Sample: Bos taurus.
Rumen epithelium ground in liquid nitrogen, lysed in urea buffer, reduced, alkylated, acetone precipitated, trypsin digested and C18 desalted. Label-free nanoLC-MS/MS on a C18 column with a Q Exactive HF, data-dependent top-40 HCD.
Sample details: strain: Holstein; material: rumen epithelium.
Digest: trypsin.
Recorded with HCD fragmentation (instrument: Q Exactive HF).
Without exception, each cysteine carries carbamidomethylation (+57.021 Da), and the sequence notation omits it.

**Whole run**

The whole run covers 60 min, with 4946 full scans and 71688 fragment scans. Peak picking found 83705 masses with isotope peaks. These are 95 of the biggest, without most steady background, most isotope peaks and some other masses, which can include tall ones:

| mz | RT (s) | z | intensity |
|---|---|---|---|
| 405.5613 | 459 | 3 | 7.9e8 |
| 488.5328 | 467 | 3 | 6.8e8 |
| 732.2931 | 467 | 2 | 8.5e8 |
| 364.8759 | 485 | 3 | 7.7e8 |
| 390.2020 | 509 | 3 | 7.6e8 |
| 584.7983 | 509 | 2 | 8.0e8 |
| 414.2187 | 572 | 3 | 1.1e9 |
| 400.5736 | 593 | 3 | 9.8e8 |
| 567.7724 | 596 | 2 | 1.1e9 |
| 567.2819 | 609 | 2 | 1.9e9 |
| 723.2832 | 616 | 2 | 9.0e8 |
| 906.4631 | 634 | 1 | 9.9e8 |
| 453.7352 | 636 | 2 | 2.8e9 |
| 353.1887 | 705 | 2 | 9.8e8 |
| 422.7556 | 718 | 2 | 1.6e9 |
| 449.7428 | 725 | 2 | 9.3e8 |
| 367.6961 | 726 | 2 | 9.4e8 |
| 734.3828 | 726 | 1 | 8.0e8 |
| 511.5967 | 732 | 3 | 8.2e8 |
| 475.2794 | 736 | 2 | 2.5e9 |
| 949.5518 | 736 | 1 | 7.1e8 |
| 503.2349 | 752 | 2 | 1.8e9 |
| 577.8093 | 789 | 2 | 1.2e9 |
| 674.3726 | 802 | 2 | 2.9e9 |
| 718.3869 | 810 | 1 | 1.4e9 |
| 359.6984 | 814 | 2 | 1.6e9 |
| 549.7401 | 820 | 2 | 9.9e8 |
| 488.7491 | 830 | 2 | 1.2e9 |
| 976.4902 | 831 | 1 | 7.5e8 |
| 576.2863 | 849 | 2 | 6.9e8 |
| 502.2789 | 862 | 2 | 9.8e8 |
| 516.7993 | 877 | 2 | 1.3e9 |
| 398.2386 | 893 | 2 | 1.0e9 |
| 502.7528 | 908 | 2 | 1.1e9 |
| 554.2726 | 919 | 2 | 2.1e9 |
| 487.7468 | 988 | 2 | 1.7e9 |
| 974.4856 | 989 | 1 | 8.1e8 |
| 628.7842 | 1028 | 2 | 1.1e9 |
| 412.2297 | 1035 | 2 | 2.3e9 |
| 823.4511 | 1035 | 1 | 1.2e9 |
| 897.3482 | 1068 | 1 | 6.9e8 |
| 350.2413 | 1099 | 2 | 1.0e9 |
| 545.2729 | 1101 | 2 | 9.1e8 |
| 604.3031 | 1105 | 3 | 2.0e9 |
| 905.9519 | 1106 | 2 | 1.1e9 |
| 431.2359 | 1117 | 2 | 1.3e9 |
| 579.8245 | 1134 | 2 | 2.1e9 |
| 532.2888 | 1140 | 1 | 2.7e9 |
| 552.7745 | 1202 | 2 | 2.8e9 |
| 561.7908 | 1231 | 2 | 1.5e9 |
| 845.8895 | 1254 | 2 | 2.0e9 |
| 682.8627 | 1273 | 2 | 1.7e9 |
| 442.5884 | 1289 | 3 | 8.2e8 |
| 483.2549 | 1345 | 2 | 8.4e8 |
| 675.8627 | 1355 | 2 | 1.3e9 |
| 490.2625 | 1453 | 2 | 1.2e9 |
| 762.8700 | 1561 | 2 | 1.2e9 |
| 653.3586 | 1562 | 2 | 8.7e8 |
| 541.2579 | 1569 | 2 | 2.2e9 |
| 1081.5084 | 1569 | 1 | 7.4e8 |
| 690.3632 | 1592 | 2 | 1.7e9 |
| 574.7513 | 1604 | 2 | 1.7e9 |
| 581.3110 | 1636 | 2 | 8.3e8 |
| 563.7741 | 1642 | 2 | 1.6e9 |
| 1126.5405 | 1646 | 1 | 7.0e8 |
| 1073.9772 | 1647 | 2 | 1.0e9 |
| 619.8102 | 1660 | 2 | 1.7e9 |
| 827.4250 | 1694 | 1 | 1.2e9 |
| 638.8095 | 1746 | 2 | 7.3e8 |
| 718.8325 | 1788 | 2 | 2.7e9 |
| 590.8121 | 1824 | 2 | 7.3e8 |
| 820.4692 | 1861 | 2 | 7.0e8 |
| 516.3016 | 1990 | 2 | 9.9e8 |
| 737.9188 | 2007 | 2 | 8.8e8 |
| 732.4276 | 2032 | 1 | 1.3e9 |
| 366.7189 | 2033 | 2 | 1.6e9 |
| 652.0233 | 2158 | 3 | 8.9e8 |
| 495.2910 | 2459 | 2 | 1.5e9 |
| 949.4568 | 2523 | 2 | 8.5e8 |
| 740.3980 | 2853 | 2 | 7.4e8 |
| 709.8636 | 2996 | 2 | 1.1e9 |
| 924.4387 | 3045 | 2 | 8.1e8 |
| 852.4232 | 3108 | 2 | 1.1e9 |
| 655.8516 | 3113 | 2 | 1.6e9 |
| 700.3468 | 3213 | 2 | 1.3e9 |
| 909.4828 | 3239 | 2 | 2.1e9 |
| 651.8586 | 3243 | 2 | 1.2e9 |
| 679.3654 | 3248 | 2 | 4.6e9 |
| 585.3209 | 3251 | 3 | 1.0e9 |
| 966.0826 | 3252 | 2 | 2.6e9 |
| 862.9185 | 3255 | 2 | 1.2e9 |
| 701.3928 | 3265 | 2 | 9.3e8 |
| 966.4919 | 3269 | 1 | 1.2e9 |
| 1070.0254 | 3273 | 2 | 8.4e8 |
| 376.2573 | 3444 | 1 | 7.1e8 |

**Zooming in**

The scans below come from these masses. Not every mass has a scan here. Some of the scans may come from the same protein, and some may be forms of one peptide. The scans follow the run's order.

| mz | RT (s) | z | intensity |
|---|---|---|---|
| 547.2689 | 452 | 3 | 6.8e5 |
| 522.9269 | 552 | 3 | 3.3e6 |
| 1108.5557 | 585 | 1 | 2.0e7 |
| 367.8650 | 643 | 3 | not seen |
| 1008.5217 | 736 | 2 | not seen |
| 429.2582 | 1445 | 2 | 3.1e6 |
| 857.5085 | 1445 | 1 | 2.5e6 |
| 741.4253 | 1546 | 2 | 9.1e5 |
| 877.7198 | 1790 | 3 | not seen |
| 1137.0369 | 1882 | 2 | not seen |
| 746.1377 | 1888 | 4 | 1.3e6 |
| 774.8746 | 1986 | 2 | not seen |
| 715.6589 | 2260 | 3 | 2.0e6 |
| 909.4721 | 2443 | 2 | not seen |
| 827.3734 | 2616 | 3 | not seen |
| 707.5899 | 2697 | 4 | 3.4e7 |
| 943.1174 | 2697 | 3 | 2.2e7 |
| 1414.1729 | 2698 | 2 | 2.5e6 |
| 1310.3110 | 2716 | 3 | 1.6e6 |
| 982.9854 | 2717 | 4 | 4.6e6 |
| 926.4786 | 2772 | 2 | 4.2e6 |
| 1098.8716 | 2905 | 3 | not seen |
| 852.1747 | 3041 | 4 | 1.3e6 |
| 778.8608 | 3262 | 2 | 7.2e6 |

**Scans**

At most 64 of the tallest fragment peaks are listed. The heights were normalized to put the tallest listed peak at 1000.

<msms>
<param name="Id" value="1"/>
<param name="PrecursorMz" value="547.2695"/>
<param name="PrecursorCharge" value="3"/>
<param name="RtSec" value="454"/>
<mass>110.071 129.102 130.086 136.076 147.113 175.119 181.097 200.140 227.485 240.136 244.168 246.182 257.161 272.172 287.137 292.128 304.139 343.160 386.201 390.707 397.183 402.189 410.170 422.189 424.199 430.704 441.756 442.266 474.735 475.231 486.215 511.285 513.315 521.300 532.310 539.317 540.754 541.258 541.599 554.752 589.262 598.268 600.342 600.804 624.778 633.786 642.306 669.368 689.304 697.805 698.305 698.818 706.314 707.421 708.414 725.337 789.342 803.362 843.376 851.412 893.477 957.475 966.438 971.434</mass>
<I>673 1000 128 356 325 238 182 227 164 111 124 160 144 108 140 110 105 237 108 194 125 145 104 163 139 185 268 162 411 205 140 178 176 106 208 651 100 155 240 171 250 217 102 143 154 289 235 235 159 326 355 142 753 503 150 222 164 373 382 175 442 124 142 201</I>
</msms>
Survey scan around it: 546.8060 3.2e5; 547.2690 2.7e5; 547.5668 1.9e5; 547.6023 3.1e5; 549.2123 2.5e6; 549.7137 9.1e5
Interpreted peaks:
147.113: y1 +K
246.182: y2 +V
532.310: y5 +SAQ
669.368: y6 +H
397.183: b3 +(pyro)-QER
706.314: b6 +PPD
843.376: b7 +H
422.189: b7^2
971.434: b8 +Q
486.215: b8^2
554.752: b9^2 +H
598.268: b10^2 +S
633.786: b11^2 +A
697.805: b12^2 +Q
129.102: y1-H2O
130.086: y1-NH3
390.707: y7-NH3^2
287.137: b5-H2O^2
589.262: b10-H2O^2
624.778: b11-H2O^2
689.304: b12-NH3^2
541.258: precursor-H2O^3
541.599: precursor-NH3^3
386.201: SAQV internal
110.071: imm. H
698.305: b12^2 13C
Candidate: (pyro)-QERPPDHQHSAQVK
Probability correct: 0.99
From: Extended synaptotagmin-2 (ESYT2, A0A3Q1M4B7)

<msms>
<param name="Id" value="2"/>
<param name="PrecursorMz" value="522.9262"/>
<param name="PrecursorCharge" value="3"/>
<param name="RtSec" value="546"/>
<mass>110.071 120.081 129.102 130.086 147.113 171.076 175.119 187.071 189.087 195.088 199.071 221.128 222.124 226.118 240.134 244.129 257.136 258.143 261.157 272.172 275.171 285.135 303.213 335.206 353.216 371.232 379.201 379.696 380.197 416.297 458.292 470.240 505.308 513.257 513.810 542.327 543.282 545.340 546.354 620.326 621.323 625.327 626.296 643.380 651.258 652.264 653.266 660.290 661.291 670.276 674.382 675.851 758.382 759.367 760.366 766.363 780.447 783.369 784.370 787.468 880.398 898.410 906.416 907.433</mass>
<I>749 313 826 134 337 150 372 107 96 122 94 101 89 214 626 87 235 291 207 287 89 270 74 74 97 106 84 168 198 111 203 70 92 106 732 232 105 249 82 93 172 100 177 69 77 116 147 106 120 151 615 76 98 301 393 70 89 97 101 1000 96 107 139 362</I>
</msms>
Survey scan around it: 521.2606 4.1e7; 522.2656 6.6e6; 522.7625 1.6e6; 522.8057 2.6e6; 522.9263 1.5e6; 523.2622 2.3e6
Interpreted peaks:
147.113: y1 +K
275.171: y2 +Q
542.327: y5 +PAV
643.380: y6 +T
625.327: y11^2
675.851: y12^2 +T
129.102: y1-H2O
130.086: y1-NH3
258.143: y2-NH3
543.282: y10-NH3^2
199.071: b2-H2O
189.087: a2
110.071: imm. H
120.081: imm. F
Candidate: ESTFQGHHTPAVQK
Probability correct: 0.99
From: Cytochrome c oxidase subunit 3 (MT-CO3, P00415)

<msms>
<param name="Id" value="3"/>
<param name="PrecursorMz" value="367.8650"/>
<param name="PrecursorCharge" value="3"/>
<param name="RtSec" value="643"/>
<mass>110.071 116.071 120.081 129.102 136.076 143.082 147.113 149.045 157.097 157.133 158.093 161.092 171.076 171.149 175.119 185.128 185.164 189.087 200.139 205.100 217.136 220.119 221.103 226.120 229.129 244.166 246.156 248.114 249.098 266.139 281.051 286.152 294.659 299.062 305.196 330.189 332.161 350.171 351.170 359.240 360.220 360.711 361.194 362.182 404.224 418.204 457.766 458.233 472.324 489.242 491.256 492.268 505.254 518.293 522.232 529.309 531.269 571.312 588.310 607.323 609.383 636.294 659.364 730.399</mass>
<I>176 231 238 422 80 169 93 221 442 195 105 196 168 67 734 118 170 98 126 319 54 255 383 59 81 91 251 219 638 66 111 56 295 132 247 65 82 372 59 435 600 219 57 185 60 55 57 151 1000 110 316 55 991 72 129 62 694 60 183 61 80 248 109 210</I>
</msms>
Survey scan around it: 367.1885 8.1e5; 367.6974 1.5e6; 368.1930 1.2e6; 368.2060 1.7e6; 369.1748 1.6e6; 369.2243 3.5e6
Interpreted peaks: no assignments
Candidate: no confident match

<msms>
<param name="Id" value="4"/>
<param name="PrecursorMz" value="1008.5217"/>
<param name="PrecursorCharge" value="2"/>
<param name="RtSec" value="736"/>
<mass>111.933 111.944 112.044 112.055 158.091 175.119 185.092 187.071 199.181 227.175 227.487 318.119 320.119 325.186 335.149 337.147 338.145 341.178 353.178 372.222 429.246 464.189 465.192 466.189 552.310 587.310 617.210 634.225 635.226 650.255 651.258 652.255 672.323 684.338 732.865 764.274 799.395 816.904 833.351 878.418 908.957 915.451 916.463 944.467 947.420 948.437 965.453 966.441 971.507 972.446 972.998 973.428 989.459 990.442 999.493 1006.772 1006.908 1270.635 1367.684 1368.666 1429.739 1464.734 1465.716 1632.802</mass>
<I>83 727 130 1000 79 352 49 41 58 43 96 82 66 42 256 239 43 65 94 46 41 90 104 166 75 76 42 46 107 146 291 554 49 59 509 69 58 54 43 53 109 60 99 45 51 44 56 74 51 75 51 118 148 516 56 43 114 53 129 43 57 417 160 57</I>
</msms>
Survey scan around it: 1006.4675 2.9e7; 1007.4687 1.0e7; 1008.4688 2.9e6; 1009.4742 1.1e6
Interpreted peaks:
372.222: y3 +PQK
429.246: y4 +G
587.310: y6 +AS
799.395: y8 +PD
1270.635: y13
1367.684: y14 +P
684.338: y14^2
1464.734: y15 +P
732.865: y15^2
1632.802: y17 +PA
816.904: y17^2
908.957: y19^2 +PS
972.998: y20^2 +K
552.310: b6
1429.739: b15
999.493: precursor-H2O^2
353.178: PSPA internal
Candidate: AKPSPAPPPTTTAPDASGPQK
Probability correct: 0.99
From: Peroxisomal biogenesis factor 19 (PEX19, Q3SZD1)

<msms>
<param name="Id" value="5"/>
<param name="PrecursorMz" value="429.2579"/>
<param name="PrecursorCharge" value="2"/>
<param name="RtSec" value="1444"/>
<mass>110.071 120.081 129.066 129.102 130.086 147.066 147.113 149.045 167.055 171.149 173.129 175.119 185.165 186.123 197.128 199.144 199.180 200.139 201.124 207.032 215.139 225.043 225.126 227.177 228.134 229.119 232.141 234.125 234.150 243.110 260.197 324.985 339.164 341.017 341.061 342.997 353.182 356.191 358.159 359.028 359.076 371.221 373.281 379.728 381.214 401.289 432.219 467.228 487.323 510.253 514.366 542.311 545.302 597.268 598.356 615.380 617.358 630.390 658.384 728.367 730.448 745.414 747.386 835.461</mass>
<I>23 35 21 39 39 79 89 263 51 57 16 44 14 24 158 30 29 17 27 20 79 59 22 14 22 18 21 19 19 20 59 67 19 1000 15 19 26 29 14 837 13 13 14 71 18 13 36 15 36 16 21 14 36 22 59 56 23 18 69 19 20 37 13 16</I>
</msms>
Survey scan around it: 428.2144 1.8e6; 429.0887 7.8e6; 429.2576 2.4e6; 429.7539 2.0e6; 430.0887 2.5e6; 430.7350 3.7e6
Interpreted peaks:
147.113: y1 +K
260.197: y2 +I
373.281: y3 +L
487.323: y4 +N
615.380: y5 +Q
129.102: y1-H2O
130.086: y1-NH3
598.356: y5-NH3
225.126: b2-H2O
353.182: b3-H2O
467.228: b4-H2O
215.139: a2
Candidate: EIQNLIK
Probability correct: 0.90

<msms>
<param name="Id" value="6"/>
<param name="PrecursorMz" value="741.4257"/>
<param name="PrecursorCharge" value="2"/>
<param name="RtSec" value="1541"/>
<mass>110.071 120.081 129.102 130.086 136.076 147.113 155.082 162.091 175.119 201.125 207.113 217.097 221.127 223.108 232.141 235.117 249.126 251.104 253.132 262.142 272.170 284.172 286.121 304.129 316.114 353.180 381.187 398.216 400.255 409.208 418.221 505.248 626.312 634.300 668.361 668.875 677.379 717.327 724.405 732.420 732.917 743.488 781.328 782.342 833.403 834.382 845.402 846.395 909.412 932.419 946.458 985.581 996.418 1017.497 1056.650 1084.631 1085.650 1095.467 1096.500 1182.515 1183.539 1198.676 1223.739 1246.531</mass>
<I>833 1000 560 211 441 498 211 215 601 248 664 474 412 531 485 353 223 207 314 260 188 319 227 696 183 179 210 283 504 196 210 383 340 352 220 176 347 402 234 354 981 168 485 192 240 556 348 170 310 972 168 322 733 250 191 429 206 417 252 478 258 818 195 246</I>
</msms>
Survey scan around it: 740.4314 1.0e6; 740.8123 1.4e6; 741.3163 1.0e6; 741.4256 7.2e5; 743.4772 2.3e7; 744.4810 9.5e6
Interpreted peaks:
147.113: y1 +K
284.172: y2 +H
398.216: y3 +N
985.581: b9
1084.631: b10 +V
1198.676: b11 +N
668.361: b12^2 +H
129.102: y1-H2O
130.086: y1-NH3
381.187: y3-NH3
732.420: precursor-H2O^2
732.917: precursor-NH3^2
110.071: imm. H
Candidate: RLESIATTLVNHK
Probability correct: 0.90
From: Rabankyrin-5 (ANKFY1, A0A3Q1MD15)
Probable second peptide in the scan: FSSYSQM(ox)ESWGR, charge 2, m/z 740.81; its peaks: y1 175.119, y2 232.141, y3 418.221, y4 505.248, y6 781.328, y8 996.418

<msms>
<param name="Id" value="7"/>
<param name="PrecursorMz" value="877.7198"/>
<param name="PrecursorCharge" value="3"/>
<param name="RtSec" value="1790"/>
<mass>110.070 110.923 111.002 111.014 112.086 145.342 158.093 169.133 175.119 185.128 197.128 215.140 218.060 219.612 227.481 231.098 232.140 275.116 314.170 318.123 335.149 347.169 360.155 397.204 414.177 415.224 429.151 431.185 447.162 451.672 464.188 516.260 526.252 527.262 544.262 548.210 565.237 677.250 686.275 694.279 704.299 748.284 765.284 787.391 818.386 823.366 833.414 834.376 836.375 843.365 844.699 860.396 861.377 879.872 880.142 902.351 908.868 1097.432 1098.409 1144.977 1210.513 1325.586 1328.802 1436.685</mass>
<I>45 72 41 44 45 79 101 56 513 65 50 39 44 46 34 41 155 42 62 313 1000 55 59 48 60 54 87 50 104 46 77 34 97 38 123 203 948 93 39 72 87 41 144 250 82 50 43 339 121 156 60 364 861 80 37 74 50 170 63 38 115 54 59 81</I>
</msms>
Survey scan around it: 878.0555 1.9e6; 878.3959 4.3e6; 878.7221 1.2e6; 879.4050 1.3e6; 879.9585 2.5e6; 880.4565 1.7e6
Interpreted peaks:
175.119: y1 +R
232.140: y2 +G
347.169: y3 +D
765.284: y7
902.351: y8 +H
451.672: y8^2
908.868: y17^2
844.699: y24^3
197.128: b2 +VP
158.093: y1-NH3
169.133: a2
110.070: imm. H
112.086: imm. R-NH3
Candidate: VPFDAATLHTSTAM(ox)AAQHGMDDDGR
Probability correct: 0.90
From: Gelsolin (GSN, Q3SX14)

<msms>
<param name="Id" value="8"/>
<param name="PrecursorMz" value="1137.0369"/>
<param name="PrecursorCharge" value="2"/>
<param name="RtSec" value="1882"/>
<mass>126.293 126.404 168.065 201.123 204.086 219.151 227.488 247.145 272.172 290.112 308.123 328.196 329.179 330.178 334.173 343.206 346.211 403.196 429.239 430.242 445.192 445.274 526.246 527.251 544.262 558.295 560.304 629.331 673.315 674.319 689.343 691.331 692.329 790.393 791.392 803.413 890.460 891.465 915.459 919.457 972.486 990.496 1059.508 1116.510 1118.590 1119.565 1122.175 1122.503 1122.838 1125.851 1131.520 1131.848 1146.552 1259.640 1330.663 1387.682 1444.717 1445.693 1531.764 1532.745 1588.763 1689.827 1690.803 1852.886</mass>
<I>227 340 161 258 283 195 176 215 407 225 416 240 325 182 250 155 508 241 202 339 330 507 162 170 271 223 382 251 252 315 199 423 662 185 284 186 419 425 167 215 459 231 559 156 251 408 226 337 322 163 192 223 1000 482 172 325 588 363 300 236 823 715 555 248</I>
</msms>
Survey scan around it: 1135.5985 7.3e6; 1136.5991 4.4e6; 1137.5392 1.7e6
Interpreted peaks:
272.172: y2 +PR
343.206: y3 +A
430.242: y4 +S
558.295: y5 +Q
629.331: y6 +A
915.459: y9 +GTQ
972.486: y10 +G
1059.508: y11 +S
1146.552: y12 +S
1259.640: y13 +L
1330.663: y14 +A
1387.682: y15 +G
1444.717: y16 +G
1531.764: y17 +S
1588.763: y18 +G
1689.827: y19 +T
1852.886: y20 +Y
308.123: b3 +GYS
290.112: b3-H2O
403.196: b4-H2O
329.179: GALS internal
527.251: YSLY internal
Candidate: GYSLYTGSGGALSSGGTQAQSAPR
Probability correct: 0.99
From: EMILIN-1 (EMILIN1, E1BLS8)

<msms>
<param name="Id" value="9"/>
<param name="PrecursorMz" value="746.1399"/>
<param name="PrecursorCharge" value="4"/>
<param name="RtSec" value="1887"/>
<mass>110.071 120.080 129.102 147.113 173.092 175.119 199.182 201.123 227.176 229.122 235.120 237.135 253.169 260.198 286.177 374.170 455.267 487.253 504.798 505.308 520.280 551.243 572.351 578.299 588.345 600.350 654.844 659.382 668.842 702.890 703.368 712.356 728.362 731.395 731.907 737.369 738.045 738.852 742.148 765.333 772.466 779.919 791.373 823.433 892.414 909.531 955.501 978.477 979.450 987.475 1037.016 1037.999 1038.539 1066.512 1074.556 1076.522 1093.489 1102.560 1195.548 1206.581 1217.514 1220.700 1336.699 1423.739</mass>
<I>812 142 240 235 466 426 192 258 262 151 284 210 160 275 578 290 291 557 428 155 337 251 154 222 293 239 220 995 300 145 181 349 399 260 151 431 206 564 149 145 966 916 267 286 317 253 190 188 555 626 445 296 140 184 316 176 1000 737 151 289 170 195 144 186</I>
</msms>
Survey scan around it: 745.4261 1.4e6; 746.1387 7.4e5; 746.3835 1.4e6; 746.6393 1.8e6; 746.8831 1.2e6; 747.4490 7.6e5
Interpreted peaks:
175.119: y1 +R
588.345: y5
659.382: y6 +A
772.466: y7 +L
909.531: y8 +H
455.267: y8^2
504.798: y9^2 +V
702.890: y13^2
731.395: y14^2 +G
779.919: y15^2 +P
520.280: y15^3
823.433: y16^2 +S
955.501: b9
1102.560: b10 +F
668.842: b12^2 +PH
712.356: b13^2 +S
987.475: b19^2
1037.016: b20^2 +V
737.369: b21^3 +H
253.169: b2-NH3
978.477: b19-H2O^2
235.120: PH internal
237.135: VH internal
551.243: PGPSPD internal
110.071: imm. H
120.080: imm. F
Candidate: LRPQSAQSSFPHSPGPSPDVHLATLAQR
Probability correct: 0.90
From: Lipid droplet-regulating VLDL assembly factor AUP1 (AUP1, Q3ZC65)
Probable second peptide in the scan: TALINSTGEEVAMR, charge 2, m/z 746.38; its peaks: b2 173.092, b3 286.177, y7 791.373, y8 892.414, y9 979.450, y10 1093.489, y11 1206.581

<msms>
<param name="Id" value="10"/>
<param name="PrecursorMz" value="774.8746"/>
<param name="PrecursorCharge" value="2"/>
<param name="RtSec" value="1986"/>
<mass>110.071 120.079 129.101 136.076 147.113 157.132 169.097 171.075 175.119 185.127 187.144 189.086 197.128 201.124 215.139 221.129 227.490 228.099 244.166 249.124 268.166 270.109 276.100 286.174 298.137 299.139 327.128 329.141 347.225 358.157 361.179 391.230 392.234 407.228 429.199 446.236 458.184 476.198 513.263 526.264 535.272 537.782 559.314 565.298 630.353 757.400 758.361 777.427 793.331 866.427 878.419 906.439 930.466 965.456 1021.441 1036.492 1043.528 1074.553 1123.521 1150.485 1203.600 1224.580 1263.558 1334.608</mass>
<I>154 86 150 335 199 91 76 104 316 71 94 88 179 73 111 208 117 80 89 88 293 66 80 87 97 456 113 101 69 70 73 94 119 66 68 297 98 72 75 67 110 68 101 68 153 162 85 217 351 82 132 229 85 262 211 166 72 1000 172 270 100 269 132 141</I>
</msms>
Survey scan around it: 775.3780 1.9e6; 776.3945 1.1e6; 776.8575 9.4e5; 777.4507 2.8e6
Interpreted peaks:
175.119: y1 +R
361.179: y3 +AD
793.331: y7
1021.441: y9 +DI
1150.485: y10 +E
1263.558: y11 +L
1334.608: y12 +A
215.139: b2 +IT
286.174: b3 +A
197.128: b2-H2O
268.166: b3-H2O
187.144: a2
358.157: LED internal
429.199: ALED internal
Candidate: ITALEDISTEDADR
Probability correct: 0.99
From: Centromere/kinetochore protein zw10 homolog (ZW10, A0AAF6DLP6)

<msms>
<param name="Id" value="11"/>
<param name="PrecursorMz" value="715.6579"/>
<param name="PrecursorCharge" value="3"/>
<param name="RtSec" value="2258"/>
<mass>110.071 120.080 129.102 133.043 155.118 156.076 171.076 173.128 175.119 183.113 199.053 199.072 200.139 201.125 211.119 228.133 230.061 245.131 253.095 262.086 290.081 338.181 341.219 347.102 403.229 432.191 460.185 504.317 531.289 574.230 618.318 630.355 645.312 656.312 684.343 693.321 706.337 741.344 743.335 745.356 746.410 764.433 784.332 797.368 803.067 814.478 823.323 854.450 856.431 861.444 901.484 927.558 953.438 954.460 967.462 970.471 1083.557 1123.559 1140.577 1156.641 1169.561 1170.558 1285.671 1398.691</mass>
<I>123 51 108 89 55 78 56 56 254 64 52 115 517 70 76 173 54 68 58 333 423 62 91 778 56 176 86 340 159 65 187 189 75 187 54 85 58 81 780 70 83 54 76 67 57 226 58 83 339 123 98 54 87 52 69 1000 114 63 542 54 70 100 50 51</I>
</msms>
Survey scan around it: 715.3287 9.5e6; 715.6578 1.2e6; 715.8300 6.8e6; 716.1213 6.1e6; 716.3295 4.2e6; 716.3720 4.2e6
Interpreted peaks:
156.076: y1 +H
693.321: y6
784.332: b6
110.071: imm. H
Candidate: NWRDPDQTDGPGLSYLSSH
Probability correct: 0.50
From: Gelsolin (GSN, Q3SX14), if the peptide is right

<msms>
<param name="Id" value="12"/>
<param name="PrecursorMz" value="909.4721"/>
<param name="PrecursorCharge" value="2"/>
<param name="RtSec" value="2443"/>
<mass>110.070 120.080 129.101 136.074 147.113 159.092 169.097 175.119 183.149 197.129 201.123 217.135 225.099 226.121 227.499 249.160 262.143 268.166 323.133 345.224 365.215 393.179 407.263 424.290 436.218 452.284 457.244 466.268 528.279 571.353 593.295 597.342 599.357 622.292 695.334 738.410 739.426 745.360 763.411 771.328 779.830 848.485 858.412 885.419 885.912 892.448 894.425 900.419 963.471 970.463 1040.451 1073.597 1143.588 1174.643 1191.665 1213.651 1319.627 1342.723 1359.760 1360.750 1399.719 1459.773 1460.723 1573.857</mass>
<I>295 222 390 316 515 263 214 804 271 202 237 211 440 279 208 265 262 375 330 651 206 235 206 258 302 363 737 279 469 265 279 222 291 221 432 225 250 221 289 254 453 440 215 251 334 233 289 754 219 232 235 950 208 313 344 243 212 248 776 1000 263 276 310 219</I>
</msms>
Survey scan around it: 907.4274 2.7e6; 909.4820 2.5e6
Interpreted peaks:
147.113: y1 +K
365.215: y3 +FA
466.268: y4 +T
848.485: y8
1073.597: y10 +PQ
1174.643: y11 +T
1342.723: y13 +PA
745.360: b8
970.463: b10 +PQ
129.101: y1-H2O
201.123: y2-NH3
217.135: a2
120.080: imm. F
Candidate: FPSSGPATPQPTALTFAK
Probability correct: 0.90
From: Lipid droplet-regulating VLDL assembly factor AUP1 (AUP1, Q3ZC65)

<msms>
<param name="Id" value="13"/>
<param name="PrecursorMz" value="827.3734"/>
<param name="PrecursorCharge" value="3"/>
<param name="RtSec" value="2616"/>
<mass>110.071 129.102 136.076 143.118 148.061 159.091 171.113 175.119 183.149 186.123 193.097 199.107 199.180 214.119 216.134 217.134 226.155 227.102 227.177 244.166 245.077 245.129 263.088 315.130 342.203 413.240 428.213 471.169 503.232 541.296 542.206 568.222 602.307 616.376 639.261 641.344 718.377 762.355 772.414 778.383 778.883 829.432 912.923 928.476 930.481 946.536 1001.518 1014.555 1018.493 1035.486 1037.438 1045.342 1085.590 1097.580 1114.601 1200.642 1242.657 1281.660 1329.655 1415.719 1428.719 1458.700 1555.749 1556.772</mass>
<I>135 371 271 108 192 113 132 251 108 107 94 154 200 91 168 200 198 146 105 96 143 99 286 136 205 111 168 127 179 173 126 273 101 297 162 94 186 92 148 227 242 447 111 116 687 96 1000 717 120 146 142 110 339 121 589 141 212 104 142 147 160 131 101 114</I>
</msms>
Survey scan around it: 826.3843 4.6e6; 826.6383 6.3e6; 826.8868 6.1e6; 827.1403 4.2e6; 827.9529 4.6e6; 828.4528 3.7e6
Interpreted peaks:
175.119: y1 +R
1097.580: y9
1281.660: y11 +PS
641.344: y11^2
718.377: y13^2 +PG
1045.342: b9
110.071: imm. H
159.091: imm. W
Candidate: HGCDATCWGPGPSGCLQTLLHR
Probability correct: 0.60
From: Rabankyrin-5 (ANKFY1, A0A3Q1MD15), if the peptide is right
Probable second peptide in the scan: LLDAQLATGGLVCPAR, charge 2, m/z 827.95; its peaks: b3 342.203, b4 413.240, b5 541.296, y5 602.307, y7 772.414, y8 829.432, y9 930.481, y10 1001.518, y11 1114.601, y12 1242.657, y14 1428.719

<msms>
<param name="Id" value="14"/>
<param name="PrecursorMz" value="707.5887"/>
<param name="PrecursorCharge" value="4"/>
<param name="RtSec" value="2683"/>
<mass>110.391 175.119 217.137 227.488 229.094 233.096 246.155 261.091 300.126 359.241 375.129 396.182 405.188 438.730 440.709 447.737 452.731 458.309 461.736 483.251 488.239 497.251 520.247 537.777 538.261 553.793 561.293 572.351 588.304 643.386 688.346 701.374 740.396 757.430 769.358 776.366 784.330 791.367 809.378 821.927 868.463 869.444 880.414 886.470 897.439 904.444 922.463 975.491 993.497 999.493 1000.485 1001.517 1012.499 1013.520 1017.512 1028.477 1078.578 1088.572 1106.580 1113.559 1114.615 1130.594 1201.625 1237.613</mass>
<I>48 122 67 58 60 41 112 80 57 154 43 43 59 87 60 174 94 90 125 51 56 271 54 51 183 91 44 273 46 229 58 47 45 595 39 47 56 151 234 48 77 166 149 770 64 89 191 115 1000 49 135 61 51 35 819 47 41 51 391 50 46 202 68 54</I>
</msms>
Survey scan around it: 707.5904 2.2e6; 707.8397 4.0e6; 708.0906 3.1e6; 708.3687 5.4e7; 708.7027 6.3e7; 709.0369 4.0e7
Interpreted peaks:
175.119: y1 +R
588.304: y5
701.374: y6 +I
1012.499: y9 +SSH
688.346: y12^2 +SYL
821.927: y15^2 +PGL
784.330: b6
Candidate: NWRDPDQTDGPGLSYLSSHIANVER
Probability correct: 0.90
From: Gelsolin (GSN, Q3SX14)

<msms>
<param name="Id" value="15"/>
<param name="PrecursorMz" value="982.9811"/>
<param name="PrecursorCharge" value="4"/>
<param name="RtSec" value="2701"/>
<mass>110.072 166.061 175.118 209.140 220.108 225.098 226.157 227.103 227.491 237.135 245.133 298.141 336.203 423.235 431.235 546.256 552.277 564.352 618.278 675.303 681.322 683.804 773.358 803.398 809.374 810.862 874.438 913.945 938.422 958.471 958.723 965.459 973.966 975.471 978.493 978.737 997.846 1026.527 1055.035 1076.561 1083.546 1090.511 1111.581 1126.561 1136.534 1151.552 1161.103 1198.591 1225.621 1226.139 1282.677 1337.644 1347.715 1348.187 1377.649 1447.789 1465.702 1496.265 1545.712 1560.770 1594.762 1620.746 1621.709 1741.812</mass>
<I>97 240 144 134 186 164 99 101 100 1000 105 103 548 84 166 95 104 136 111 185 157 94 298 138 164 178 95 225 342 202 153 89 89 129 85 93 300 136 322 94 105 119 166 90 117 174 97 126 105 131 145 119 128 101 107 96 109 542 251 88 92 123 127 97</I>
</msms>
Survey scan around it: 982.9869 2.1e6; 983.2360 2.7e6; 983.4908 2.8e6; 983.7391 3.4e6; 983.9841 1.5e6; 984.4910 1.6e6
Interpreted peaks:
175.118: y1 +R
431.235: y4 +AAN
546.256: y5 +D
675.303: y6 +E
803.398: y7 +K
874.438: y8 +A
975.471: y9 +T
1090.511: y10 +D
1377.649: y13 +GTE
1545.712: y15 +PA
773.358: y15^2
913.945: y18^2 +PAL
1026.527: y20^2 +PK
1055.035: y21^2 +G
1111.581: y22^2 +L
1161.103: y23^2 +V
1225.621: y24^2 +E
1347.715: y26^2 +ML
1496.265: y29^2 +PEA
997.846: y29^3
1560.770: y30^2 +E
1083.546: y32^3 +GA
1126.561: y33^3 +E
1198.591: y35^3 +SE
237.135: b2 +VH
336.203: b3 +V
423.235: b4 +S
552.277: b5 +E
681.322: b6 +E
809.374: b8 +GA
938.422: b9 +E
618.278: b12^2 +PEA
683.804: b13^2 +M
958.471: y9-NH3
209.140: a2
978.493: precursor-H2O^4
978.737: precursor-NH3^4
226.157: PK internal
227.103: EP internal
245.133: ML internal
298.141: AEP internal
110.072: imm. H
Candidate: VHVSEEGAEPEAMLEVLGPKPALPAGTEDTAKEDAANR
Probability correct: 0.99
From: Gelsolin (GSN, Q3SX14)

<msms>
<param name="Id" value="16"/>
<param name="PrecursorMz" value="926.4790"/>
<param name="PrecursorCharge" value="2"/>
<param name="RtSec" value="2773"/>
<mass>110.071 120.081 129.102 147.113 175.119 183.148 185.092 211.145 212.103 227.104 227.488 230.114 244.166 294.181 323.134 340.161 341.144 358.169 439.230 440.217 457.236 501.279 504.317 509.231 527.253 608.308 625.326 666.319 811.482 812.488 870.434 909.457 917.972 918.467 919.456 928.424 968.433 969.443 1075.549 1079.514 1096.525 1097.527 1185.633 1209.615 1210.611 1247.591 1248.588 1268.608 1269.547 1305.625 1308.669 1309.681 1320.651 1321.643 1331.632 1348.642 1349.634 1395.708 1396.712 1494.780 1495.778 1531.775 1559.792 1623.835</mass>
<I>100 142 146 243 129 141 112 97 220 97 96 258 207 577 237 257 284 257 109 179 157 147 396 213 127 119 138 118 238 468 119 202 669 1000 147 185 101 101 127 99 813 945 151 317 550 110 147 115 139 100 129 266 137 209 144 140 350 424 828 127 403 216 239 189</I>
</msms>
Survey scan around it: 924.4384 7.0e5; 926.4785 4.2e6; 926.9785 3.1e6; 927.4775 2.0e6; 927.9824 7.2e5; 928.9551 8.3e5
Interpreted peaks:
147.113: y1 +K
294.181: y2 +F
504.317: y4 +PL
870.434: y8
1096.525: y10 +PE
1209.615: y11 +L
1308.669: y12 +V
1395.708: y13 +S
1494.780: y14 +V
230.114: b2 +QT
358.169: b3 +Q
457.236: b4 +V
1247.591: b12
1348.642: b13 +T
129.102: y1-H2O
1079.514: y10-NH3
212.103: b2-H2O
340.161: b3-H2O
341.144: b3-NH3
439.230: b4-H2O
440.217: b4-NH3
527.253: b5-NH3
625.326: b6-H2O
917.972: precursor-NH3^2
183.148: LP-CO internal
211.145: LP internal
227.104: PE internal
120.081: imm. F
918.467: precursor-NH3^2 13C
1097.527: y10 13C
1248.588: b12 13C
Candidate: QTQVSVLPEGGETPLFK with a sodium ion in place of a proton (+21.982 Da) (unlocalised)
Probability correct: 0.90
From: Gelsolin (GSN, Q3SX14)

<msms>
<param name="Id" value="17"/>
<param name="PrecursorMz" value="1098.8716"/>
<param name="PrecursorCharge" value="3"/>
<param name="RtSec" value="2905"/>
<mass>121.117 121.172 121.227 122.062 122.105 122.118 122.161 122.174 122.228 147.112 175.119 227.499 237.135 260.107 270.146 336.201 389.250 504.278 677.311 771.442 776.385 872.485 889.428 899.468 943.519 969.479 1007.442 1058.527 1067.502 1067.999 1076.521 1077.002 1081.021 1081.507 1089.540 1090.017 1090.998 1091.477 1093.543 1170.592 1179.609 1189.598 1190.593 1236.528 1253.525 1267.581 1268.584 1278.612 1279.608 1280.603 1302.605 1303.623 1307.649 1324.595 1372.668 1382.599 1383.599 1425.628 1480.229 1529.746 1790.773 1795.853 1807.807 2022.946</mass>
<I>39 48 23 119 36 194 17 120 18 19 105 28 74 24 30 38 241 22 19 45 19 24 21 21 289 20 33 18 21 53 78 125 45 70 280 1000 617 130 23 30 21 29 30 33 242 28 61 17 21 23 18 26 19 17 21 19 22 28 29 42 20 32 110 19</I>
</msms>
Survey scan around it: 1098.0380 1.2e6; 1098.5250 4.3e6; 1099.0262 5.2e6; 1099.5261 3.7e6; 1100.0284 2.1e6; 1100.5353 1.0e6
Interpreted peaks:
147.112: y1 +K
889.428: y9
1170.592: y12 +PAL
1307.649: y26^2
1480.229: y29^2 +SEE
1529.746: y30^2 +V
237.135: b2 +VH
336.201: b3 +V
899.468: y18-H2O^2
Candidate: VHVSEEGAEPEAMLEVLGPKPALPAGTEDTAK + a sodium ion in place of a proton (+21.982 Da) (site open)
Probability correct: 0.40
From: Gelsolin (GSN, Q3SX14), if the peptide is right

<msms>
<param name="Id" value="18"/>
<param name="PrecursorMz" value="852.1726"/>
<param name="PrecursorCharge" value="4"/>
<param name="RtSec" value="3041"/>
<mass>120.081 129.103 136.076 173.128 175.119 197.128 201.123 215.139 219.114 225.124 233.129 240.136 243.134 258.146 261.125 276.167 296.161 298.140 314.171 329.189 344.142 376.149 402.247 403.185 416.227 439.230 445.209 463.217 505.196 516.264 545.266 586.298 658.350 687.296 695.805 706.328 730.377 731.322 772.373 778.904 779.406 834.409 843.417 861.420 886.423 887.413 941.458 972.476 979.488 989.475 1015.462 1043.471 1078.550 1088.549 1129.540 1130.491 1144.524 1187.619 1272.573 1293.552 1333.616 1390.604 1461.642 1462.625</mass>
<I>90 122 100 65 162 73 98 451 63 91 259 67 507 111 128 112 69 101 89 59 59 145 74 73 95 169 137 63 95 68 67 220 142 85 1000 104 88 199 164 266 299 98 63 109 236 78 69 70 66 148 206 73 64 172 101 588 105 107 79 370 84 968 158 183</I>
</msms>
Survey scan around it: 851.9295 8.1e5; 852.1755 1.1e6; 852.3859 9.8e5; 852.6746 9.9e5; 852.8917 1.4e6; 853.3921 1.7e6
Interpreted peaks:
175.119: y1 +R
329.189: y3 +PG
416.227: y4 +S
545.266: y5 +E
658.350: y6 +L
1129.540: y10
258.146: b2 +EK
989.475: b18^2
240.136: b2-H2O
136.076: imm. Y
Candidate: EKPAPKPTVPPEEADMYPWLEDQVLESPGR
Probability correct: 0.90
From: Aspartyl/asparaginyl beta-hydroxylase (ASPH, Q28056)

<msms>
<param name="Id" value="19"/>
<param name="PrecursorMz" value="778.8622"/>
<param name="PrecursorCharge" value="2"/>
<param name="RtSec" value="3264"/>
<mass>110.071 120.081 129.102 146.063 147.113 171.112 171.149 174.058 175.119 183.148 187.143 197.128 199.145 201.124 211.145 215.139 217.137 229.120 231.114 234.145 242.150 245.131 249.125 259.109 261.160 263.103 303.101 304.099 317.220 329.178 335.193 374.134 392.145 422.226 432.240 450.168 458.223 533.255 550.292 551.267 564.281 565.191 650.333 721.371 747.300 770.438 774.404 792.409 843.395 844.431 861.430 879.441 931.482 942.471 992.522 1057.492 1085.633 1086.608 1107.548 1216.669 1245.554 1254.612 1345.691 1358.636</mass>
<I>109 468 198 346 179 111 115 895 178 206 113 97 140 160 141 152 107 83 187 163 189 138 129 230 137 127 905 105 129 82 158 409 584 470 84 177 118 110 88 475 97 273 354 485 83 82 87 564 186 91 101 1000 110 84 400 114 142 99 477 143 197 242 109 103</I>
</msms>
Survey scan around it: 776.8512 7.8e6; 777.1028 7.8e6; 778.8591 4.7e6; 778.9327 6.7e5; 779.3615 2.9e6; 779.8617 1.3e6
Interpreted peaks:
147.113: y1 +K
234.145: y2 +S
335.193: y3 +T
422.226: y4 +S
551.267: y5 +E
650.333: y6 +V
721.371: y7 +A
792.409: y8 +A
879.441: y9 +S
992.522: y10 +L
1107.548: y11 +D
1254.612: y12 +F
174.058: b1 +(ac)-M
303.101: b2 +E
450.168: b3 +F
565.191: b4 +D
129.102: y1-H2O
533.255: y5-H2O
774.404: y8-H2O
861.430: y9-H2O
747.300: b6-H2O
146.063: a1
171.112: AV internal
201.124: LS internal
229.120: DL internal
242.150: AAV internal
263.103: FD internal
374.134: EFD-H2O internal
392.145: EFD internal
120.081: imm. F
Candidate: (ac)-MEFDLSAAVESTSK
Probability correct: 0.99
From: Chromosome 18 C19orf33 homolog (C18H19orf33, A0AAA9SPJ1)

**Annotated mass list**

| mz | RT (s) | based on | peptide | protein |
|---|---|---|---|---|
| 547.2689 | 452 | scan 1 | (pyro)-QERPPDHQHSAQVK | ESYT2 |
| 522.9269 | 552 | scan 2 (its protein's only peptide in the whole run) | ESTFQGHHTPAVQK | MT-CO3 (rests on one peptide) |
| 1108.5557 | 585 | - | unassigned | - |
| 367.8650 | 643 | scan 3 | unassigned | - |
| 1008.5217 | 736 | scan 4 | AKPSPAPPPTTTAPDASGPQK | PEX19 |
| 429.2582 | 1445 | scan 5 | EIQNLIK | - |
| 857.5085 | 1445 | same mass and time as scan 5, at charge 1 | EIQNLIK | - |
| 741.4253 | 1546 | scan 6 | RLESIATTLVNHK | ANKFY1 |
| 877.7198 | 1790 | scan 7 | VPFDAATLHTSTAM(ox)AAQHGMDDDGR | GSN |
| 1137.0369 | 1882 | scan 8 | GYSLYTGSGGALSSGGTQAQSAPR | EMILIN1 |
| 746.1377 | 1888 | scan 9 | LRPQSAQSSFPHSPGPSPDVHLATLAQR | AUP1 |
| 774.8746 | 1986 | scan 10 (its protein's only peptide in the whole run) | ITALEDISTEDADR | ZW10 (rests on one peptide) |
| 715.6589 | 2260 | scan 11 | NWRDPDQTDGPGLSYLSSH (uncertain) | GSN, if the peptide is right |
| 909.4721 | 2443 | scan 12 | FPSSGPATPQPTALTFAK | AUP1 |
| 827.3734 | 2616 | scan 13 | HGCDATCWGPGPSGCLQTLLHR (uncertain) | ANKFY1, if the peptide is right |
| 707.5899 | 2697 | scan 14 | NWRDPDQTDGPGLSYLSSHIANVER | GSN |
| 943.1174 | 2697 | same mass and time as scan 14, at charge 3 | NWRDPDQTDGPGLSYLSSHIANVER | GSN |
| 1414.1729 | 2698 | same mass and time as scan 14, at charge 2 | NWRDPDQTDGPGLSYLSSHIANVER | GSN |
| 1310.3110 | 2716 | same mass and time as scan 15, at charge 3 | VHVSEEGAEPEAMLEVLGPKPALPAGTEDTAKEDAANR | GSN |
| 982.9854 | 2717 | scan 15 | VHVSEEGAEPEAMLEVLGPKPALPAGTEDTAKEDAANR | GSN |
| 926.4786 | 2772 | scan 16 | QTQVSVLPEGGETPLFK with a sodium ion in place of a proton (+21.982 Da); the site is not settled | GSN |
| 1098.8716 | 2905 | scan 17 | VHVSEEGAEPEAMLEVLGPKPALPAGTEDTAK with a sodium ion in place of a proton (+21.982 Da); the site is not settled (only a guess) | GSN, if the peptide is right |
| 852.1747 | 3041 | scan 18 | EKPAPKPTVPPEEADMYPWLEDQVLESPGR | ASPH |
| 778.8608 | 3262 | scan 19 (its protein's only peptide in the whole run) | (ac)-MEFDLSAAVESTSK | C18H19orf33 (rests on one peptide) |

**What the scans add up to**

- Scans 7, 14, 15 and 16: 4 peptides of Gelsolin (GSN, Q3SX14). These scans cover residues 207-244, 323-339 and 344-393 of its 731 residues. Scans 11 and 17 may belong here too.
- Scans 9 and 12: 2 peptides of Lipid droplet-regulating VLDL assembly factor AUP1 (AUP1, Q3ZC65). These scans cover residues 276-303 and 360-377 of its 410 residues.